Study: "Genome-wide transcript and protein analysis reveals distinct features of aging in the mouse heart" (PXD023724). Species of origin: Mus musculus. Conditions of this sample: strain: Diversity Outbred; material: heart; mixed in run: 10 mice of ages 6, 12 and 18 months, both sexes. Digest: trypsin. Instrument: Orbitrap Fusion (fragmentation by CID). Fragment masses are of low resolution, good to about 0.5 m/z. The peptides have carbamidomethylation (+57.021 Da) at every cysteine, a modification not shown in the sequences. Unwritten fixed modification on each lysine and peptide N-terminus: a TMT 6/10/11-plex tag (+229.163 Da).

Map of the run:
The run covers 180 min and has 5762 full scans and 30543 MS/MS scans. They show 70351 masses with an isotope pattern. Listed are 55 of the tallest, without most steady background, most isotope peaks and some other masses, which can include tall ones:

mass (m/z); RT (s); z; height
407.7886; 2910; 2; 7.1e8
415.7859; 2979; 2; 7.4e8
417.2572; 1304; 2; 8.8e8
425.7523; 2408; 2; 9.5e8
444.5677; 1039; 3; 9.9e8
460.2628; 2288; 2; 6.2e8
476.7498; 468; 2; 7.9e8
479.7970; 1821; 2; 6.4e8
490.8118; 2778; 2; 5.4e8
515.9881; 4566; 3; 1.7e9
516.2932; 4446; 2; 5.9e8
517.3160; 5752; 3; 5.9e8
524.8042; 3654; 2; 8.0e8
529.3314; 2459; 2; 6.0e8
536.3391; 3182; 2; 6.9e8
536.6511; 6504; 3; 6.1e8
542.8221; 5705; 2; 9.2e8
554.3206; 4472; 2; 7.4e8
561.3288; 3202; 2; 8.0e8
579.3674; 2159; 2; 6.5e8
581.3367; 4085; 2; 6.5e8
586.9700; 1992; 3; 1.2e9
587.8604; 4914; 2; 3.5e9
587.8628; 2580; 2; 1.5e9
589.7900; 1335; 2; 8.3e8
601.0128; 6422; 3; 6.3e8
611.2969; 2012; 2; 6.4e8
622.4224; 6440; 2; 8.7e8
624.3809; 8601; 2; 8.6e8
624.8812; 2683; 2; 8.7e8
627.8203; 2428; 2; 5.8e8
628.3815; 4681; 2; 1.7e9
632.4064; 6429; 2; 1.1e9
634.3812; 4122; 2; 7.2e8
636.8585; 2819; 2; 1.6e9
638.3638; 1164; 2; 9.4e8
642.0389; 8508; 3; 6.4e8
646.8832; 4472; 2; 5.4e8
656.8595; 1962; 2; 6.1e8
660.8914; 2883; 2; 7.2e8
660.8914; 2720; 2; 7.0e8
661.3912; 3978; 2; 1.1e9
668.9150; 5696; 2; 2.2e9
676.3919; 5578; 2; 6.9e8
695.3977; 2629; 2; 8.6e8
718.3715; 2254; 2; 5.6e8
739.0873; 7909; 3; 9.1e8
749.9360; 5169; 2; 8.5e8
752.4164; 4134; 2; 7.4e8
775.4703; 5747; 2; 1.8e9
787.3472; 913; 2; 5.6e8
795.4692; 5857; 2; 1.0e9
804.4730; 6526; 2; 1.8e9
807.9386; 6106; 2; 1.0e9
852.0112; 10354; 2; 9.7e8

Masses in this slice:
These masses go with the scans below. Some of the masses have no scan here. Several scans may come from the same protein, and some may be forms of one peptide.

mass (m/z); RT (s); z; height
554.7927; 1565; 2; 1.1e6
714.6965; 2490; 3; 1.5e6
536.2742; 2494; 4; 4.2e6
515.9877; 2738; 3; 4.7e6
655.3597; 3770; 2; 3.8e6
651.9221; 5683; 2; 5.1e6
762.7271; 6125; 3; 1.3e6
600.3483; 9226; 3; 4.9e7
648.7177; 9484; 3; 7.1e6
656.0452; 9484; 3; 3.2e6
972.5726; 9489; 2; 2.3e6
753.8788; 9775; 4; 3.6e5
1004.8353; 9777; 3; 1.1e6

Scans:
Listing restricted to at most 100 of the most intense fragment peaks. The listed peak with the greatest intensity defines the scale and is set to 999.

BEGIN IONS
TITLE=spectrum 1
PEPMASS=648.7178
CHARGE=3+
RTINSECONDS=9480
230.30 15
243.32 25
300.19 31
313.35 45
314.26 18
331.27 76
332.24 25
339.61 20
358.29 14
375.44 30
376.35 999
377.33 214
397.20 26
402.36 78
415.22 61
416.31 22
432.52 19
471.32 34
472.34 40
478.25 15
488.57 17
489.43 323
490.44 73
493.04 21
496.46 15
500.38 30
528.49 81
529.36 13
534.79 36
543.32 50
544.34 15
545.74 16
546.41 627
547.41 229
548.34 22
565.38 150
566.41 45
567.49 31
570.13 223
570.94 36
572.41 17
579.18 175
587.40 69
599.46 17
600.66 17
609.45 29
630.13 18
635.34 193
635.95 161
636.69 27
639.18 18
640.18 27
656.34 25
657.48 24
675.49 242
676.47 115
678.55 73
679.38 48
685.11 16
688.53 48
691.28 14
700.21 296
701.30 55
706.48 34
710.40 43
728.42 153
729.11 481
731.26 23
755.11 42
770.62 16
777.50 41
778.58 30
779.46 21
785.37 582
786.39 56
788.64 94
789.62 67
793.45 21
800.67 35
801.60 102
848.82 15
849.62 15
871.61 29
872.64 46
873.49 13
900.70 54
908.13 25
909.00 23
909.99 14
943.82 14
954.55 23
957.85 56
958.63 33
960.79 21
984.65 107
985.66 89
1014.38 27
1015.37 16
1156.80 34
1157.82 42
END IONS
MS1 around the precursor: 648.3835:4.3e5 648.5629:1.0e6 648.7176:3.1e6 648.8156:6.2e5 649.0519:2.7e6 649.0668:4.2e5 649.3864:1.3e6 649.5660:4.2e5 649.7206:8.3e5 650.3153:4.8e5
Best hit: EVENVAITALEGLK
Reliability: 99%
Alternative assignments: none in contention
Assignments: a1 (331.27); y1 (376.35); y1 iso1 (377.33); y2 (489.43); y2 iso1 (490.44); y8-H2O++ or y3-H2O (528.49); b8++ (543.32); y3 (546.41); y3 iso1 (547.41); b9-H2O++ (570.13); b9++ (579.18); b3 (587.40); b10++ (635.34); y4 (675.49); y4 iso1 (676.47); b11++ (700.21); b12++ (728.42); b13++ (785.37); y5 (788.64); b6 (871.61); y7 (960.79); b7 (984.65); b9 (1156.80)

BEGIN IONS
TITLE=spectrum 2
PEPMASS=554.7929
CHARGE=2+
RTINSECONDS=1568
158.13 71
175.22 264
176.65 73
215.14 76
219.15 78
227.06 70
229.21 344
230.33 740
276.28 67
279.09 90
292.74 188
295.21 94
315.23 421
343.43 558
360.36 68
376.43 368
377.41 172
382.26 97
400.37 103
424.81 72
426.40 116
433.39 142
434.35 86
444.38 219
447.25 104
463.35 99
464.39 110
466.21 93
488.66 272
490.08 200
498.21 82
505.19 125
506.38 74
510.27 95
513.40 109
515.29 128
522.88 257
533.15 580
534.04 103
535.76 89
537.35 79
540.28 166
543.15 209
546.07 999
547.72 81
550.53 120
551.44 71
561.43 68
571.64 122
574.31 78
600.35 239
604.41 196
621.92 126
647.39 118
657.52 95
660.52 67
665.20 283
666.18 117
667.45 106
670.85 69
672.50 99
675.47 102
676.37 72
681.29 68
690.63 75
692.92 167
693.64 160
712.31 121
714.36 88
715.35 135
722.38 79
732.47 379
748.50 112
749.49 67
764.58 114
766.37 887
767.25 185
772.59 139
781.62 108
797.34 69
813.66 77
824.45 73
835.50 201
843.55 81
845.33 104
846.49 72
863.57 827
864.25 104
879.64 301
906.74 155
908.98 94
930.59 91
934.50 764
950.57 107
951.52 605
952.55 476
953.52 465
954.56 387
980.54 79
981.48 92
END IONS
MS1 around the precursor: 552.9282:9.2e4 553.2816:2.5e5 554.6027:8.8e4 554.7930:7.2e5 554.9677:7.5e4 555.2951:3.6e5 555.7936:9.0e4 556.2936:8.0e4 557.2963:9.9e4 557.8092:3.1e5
Best hit: LTCAGMAR
Reliability: 99%
Alternative assignments: none in contention
Assignments: y1-NH3 (158.13); y1 (175.22); y2-NH3 (229.21); a1 (315.23); b1 (343.43); b2-H2O (426.40); b2 (444.38); y5 (505.19); p-H2O++ (546.07); b3 (604.41); b4-H2O (657.52); b4 (675.47); b5-H2O (714.36); b5 (732.47); y7 (766.37); y7 iso1 (767.25); b6 (863.57); b7 (934.50)

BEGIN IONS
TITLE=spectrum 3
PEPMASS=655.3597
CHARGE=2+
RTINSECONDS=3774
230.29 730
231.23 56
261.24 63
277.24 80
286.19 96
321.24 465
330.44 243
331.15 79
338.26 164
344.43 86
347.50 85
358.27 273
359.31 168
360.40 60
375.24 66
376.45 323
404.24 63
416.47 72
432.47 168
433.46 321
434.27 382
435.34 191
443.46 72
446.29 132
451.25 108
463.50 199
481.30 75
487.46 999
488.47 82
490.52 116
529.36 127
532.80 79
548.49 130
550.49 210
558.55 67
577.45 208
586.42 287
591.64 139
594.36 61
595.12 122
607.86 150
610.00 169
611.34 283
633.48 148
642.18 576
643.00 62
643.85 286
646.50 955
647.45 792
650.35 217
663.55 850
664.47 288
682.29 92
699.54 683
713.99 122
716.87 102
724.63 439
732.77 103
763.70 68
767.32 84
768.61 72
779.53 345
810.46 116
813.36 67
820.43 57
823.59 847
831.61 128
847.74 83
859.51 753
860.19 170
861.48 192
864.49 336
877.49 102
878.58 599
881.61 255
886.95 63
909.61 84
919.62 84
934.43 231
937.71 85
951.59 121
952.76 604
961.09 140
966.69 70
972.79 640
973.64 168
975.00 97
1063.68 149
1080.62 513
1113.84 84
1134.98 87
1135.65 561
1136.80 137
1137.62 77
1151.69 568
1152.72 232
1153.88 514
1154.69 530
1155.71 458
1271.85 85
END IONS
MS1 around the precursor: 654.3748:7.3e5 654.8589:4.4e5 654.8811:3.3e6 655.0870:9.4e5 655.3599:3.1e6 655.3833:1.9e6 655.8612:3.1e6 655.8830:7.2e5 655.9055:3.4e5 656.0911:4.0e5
Best hit: QEVLCLYR
Reliability: 99%
Alternative assignments: none in contention
Assignments: a1 (330.44); y2 (338.26); b1 (358.27); y3-H2O (433.46); y3 (451.25); b2 (487.46); b2 iso1 (488.47); a3 (558.55); b3 (586.42); y4-NH3 (594.36); y4 (611.34); p-H2O++ (646.50); b4 (699.54); y5 (724.63); y6 (823.59); b5 (859.51); y7 (952.76); b6 (972.79); b6 iso1 (973.64); b7 (1135.65); b7 iso1 (1136.80)

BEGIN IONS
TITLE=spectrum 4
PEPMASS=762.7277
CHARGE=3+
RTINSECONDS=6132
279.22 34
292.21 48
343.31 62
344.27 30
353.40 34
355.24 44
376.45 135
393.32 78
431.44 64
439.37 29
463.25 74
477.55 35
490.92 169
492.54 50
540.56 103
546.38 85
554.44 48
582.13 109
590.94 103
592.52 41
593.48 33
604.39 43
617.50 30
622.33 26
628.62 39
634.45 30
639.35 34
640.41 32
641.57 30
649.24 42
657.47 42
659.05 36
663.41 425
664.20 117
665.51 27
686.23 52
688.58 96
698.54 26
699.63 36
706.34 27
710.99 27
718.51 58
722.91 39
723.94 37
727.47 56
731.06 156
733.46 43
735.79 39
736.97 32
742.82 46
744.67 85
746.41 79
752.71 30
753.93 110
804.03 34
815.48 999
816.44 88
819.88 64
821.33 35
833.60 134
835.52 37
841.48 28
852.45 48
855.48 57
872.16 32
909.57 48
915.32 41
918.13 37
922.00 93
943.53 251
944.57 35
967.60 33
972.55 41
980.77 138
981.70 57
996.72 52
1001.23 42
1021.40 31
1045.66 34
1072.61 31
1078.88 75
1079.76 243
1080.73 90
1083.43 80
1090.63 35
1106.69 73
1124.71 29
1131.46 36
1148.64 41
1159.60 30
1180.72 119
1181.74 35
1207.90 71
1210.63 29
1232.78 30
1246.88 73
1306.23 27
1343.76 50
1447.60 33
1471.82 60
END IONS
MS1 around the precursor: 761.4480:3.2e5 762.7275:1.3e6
Best hit: FVSGNVFVTYQPTADQQR
Reliability: 99%
Alternative assignments: none in contention
Assignments: y3 (431.44); b7++ (490.92); b8++ (540.56); y4 (546.38); b9-H2O++ (582.13); b9++ (590.94); y10++ (604.39); y5 (617.50); b10-H2O++ (663.41); y7 (815.48); y7 iso1 (816.44); b6 (833.60); b13++ (835.52); y8 (943.53); y8 iso1 (944.57); b7 (980.77); b7 iso1 (981.70); b8 (1079.76); b8 iso1 (1080.73); y9 (1106.69); b9 (1180.72); b9 iso1 (1181.74); b10 (1343.76); b11 (1471.82)

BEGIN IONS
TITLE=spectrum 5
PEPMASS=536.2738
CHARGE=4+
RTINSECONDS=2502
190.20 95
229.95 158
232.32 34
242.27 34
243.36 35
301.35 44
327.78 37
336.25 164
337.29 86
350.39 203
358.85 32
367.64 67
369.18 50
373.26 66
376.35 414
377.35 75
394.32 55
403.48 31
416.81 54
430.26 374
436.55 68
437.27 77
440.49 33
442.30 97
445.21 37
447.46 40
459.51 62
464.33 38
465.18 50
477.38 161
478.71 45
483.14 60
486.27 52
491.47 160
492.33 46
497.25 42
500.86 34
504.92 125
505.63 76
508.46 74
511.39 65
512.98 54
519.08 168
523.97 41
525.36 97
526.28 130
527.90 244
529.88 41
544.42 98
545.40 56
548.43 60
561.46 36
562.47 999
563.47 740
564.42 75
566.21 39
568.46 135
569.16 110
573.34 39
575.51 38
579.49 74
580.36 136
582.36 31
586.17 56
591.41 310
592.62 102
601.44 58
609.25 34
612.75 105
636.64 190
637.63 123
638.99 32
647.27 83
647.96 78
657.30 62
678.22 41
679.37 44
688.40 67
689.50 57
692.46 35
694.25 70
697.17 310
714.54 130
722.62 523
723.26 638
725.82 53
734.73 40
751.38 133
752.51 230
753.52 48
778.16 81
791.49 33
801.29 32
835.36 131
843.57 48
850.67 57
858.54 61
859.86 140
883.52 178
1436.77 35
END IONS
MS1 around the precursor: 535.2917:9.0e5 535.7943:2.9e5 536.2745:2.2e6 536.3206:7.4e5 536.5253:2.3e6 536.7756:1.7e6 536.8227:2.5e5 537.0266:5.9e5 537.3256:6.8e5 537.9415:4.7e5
Best hit: FNAHGDANTIVCNTK with a sodium ion in place of a proton (+21.982 Da) (unlocalised)
Reliability: 90%
Alternative assignments: none in contention
Assignments: b4++ (350.39); y1 (376.35); y2 (477.38); b2 (491.47); b2 iso1 (492.33); y12+++ (527.90); b3-H2O (544.42); b3 (562.47); y3 (591.41); b10++ (647.27); y11++ (722.62); y4 (751.38); y14++ (883.52)

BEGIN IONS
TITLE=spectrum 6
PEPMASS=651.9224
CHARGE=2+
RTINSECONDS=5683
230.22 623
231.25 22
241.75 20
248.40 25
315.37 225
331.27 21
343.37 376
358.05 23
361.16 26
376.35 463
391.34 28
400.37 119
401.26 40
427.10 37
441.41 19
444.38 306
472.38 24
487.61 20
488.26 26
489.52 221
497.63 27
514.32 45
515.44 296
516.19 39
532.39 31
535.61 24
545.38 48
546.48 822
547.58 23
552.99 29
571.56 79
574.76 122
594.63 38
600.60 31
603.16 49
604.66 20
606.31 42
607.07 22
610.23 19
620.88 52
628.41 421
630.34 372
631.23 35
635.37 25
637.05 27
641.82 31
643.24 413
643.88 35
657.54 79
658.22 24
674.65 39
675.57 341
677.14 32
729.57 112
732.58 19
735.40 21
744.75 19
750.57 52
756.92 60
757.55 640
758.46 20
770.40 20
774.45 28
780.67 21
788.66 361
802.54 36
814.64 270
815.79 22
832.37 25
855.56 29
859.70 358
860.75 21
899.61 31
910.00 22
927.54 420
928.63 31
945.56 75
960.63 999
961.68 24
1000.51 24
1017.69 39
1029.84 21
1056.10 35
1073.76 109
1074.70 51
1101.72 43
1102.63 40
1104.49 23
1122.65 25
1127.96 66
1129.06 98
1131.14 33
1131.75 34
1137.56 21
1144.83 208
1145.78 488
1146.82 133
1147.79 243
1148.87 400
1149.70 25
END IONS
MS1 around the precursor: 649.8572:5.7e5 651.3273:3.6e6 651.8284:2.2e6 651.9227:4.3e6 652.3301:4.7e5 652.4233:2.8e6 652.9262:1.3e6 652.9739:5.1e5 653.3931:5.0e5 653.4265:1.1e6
Against scan 1, the neutral mass is about 641.30 Da lighter. Recurring here: scan 1's y1, y2, y3, y4, y5 and y7. Shifted by that mass: scan 1's b7 to 343.37 (b1 here), b9 to 515.44 (b3 here).
Best hit: ITALEGLK
Reliability: 99%
Alternative assignments: none in contention
Assignments: a1 (315.37); b1 (343.37); y1 (376.35); b2 (444.38); y2 (489.52); b3 (515.44); y3 (546.48); y3 iso1 (547.58); b4 (628.41); p-H2O++ (643.24); y4-H2O (657.54); y4 (675.57); a5 (729.57); b5 (757.55); b5 iso1 (758.46); y5 (788.66); b6 (814.64); b6 iso1 (815.79); y6 (859.70); y6 iso1 (860.75); b7 (927.54); b7 iso1 (928.63); y7 (960.63); y7 iso1 (961.68)

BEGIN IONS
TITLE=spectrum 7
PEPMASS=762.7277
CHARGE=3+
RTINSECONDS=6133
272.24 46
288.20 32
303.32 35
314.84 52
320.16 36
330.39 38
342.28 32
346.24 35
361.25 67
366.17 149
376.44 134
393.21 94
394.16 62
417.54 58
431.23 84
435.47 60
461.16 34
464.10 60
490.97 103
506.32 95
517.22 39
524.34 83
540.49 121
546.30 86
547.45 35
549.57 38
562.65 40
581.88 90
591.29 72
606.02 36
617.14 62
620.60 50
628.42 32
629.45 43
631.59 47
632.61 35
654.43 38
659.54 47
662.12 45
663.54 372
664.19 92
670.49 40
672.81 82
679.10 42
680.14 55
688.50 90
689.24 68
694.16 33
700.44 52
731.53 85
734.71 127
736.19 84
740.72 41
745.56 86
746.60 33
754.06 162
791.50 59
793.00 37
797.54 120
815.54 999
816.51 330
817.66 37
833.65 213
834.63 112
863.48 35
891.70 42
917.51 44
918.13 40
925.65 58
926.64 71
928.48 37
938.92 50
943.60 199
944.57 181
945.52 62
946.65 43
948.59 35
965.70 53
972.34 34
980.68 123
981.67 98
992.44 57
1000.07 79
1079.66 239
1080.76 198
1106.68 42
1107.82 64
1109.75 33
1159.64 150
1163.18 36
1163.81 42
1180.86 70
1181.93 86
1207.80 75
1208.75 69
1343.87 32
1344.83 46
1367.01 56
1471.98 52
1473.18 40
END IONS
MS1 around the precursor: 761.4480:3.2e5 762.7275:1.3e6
The same precursor as scan 4 and at about the same time. Shared peaks include that scan's b9, b10, b11, y3, y4, y7, y8 and y9.
Best hit: FVSGNVFVTYQPTADQQR
Reliability: 99%
Alternative assignments: none in contention
Assignments: y2 (303.32); y3 (431.23); b7++ (490.97); b8++ (540.49); y4 (546.30); y4 iso1 (547.45); b9-H2O++ (581.88); b4 (620.60); b10-H2O++ (663.54); b10++ (672.81); y6-H2O (700.44); y7-H2O (797.54); y7 (815.54); y7 iso1 (816.51); b6 (833.65); b6 iso1 (834.63); y8-H2O (925.65); y8 (943.60); b7 (980.68); b7 iso1 (981.67); b8 (1079.66); b8 iso1 (1080.76); y9 (1106.68); b9 (1180.86); y10 (1207.80); y10 iso1 (1208.75); b10 (1343.87); b11 (1471.98)

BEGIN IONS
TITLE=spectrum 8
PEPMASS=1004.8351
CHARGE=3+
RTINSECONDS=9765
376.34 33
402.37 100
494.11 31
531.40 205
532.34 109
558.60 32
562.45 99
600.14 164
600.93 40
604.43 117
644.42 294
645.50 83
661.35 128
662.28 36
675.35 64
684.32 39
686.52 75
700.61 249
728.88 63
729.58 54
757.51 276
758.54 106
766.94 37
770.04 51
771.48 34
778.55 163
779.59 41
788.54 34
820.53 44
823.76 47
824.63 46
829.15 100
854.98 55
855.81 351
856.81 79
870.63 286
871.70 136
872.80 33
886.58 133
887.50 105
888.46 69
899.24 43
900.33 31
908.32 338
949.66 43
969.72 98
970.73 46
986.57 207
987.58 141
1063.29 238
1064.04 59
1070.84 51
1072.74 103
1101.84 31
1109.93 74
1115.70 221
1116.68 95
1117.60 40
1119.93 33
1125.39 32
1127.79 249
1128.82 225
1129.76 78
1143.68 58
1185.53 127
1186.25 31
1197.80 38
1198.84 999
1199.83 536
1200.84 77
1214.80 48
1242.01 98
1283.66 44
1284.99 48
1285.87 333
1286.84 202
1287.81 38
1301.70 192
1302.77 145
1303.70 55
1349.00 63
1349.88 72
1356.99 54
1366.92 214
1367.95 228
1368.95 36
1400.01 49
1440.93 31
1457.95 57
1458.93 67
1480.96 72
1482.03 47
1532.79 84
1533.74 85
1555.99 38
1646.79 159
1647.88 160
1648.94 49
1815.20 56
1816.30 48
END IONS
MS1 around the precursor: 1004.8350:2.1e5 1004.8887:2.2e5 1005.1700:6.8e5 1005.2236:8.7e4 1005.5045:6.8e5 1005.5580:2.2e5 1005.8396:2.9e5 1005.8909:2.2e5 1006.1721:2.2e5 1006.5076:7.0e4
Best hit: DCVGPEVEN(+0.98)ACANPAAGTVILLENLR
Reliability: 85%
Alternative assignments: none in contention
Assignments: y3 (402.37); y4 (531.40); y11++ (600.14); b3 (604.43); y5 (644.42); y5 iso1 (645.50); b4 (661.35); b4 iso1 (662.28); y6 (757.51); y7 (870.63); y7 iso1 (871.70); b15++ (908.32); y18++ (949.66); y8 (969.72); y8 iso1 (970.73); b7 (986.57); b7 iso1 (987.58); b19-H2O++ (1063.29); y9 (1070.84); b8 (1115.70); b8 iso1 (1116.68); y10 (1127.79); b21++ (1185.53); y11 (1198.84); y11 iso1 (1199.83); b22++ (1242.01); b10-H2O (1283.66); b10 (1301.70); b10 iso1 (1302.77); y13-NH3 (1349.88); y13 (1366.92); y13 iso1 (1367.95); y14 (1480.96); y14 iso1 (1482.03); b12 (1532.79); b12 iso1 (1533.74); b13 (1646.79); b13 iso1 (1647.88)

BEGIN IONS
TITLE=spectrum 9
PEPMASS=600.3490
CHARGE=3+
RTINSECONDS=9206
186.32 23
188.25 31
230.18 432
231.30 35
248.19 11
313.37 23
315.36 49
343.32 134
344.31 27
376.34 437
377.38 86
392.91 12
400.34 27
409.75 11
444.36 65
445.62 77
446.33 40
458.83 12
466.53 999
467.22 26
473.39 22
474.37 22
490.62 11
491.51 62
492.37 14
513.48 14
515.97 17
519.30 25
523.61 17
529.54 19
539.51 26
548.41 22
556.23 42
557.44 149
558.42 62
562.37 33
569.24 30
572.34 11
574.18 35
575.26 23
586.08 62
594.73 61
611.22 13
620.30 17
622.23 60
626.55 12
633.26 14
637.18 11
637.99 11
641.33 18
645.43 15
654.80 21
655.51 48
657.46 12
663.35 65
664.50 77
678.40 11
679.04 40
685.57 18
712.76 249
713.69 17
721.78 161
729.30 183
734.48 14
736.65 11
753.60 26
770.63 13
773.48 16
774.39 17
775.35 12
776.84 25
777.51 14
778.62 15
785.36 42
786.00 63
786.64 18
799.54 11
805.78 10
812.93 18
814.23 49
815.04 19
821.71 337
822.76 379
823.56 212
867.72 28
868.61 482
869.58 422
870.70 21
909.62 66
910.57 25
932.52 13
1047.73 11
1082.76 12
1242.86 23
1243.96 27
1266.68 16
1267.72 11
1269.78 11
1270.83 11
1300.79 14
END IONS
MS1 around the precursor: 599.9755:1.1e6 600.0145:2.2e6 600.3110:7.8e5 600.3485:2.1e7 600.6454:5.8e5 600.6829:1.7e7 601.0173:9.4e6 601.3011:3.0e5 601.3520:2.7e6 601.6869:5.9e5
Best hit: not identified

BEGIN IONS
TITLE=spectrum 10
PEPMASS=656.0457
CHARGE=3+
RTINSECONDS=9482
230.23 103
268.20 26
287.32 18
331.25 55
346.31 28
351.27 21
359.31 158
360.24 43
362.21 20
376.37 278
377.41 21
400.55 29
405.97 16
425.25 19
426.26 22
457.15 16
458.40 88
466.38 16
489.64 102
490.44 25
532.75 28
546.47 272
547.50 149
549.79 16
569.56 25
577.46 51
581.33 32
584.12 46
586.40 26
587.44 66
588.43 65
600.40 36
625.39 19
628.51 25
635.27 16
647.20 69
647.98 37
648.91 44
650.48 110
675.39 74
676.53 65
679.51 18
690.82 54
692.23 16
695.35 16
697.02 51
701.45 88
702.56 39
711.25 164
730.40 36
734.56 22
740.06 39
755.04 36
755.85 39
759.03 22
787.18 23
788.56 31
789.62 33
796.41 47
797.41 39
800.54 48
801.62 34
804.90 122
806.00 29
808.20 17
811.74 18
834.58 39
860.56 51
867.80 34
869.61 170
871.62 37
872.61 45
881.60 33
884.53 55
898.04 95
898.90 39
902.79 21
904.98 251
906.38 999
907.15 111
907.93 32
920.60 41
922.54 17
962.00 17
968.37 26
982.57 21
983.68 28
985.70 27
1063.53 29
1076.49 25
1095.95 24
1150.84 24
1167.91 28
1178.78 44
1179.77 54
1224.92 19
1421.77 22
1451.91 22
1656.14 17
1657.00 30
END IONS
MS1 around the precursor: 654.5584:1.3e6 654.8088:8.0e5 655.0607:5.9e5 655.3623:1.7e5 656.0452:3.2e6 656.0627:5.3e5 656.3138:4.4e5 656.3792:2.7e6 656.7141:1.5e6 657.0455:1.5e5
Relative to scan 1, the neutral mass is about 21.98 Da heavier. Shared peaks include scan 1's b3, b6, y1, y2 and y3. Moved by the same mass, divided by the ion's charge: scan 1's b11++ to 711.25, y7 to 982.57.
Best hit: EVENVAITALEGLK + a sodium ion in place of a proton (+21.982 Da) (site open)
Reliability: 90%
Alternative assignments: none in contention
Assignments: a1 (331.25); b1 (359.31); b1 iso1 (360.24); y1 (376.37); y1 iso1 (377.41); b2 (458.40); y2 (489.64); y2 iso1 (490.44); y3 (546.47); y9++ (584.12); b3 (587.44); p-H2O+++ (650.48); b4 (701.45); b4 iso1 (702.56); b11++ (711.25); y12++ (755.04); b5 (800.54); y13++ (804.90); b6 (871.62); y6 (881.60); y7 (982.57)

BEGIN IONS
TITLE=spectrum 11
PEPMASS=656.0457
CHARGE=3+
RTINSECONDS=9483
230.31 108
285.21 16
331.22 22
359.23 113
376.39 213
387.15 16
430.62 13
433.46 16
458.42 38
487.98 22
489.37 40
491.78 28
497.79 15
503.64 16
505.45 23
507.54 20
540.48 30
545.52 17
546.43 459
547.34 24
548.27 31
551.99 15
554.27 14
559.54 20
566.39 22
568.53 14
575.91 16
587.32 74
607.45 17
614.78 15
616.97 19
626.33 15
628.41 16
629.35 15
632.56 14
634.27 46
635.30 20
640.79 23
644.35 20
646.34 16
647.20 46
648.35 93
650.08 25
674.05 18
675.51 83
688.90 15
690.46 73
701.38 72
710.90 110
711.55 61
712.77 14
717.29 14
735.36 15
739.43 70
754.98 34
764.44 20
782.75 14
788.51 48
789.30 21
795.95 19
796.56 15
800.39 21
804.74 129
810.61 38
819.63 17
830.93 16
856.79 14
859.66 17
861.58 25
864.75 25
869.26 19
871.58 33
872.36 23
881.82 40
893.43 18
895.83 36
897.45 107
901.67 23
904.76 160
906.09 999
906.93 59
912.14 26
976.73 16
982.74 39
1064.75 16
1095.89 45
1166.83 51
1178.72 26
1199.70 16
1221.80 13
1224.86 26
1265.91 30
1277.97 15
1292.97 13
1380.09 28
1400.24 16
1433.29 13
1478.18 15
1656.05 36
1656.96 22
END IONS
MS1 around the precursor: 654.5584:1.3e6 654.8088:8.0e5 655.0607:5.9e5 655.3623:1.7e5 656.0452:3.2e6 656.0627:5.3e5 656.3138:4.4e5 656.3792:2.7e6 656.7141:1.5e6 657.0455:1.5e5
Best hit: none found

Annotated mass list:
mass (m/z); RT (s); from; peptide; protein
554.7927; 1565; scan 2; LTCAGMAR; Ckmt2
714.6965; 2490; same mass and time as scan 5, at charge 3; FNAHGDANTIVCNTK with a sodium ion in place of a proton (+21.982 Da); the site is not settled; Lgals1
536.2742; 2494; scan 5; FNAHGDANTIVCNTK + a sodium ion in place of a proton (+21.982 Da) (site open); Lgals1
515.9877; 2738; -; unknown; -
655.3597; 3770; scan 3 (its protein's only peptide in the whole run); QEVLCLYR; Lyrm1 (rests on one peptide)
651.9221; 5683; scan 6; ITALEGLK; Ckmt2
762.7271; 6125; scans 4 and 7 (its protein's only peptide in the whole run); FVSGNVFVTYQPTADQQR; Rbpms (rests on one peptide)
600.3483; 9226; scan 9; unknown; -
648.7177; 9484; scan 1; EVENVAITALEGLK; Ckmt2
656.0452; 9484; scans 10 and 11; EVENVAITALEGLK + a sodium ion in place of a proton (+21.982 Da) (site open); Ckmt2
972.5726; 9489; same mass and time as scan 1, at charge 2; EVENVAITALEGLK; Ckmt2
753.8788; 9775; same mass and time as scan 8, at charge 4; DCVGPEVEN(+0.98)ACANPAAGTVILLENLR; Pgk1
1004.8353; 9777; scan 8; DCVGPEVEN(+0.98)ACANPAAGTVILLENLR; Pgk1

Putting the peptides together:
- Scans 1, 2, 6 and 10: 3 peptides of Creatine kinase S-type, mitochondrial (Ckmt2, Q6P8J7). These scans cover residues 187-200 and 236-243 of its 419 residues.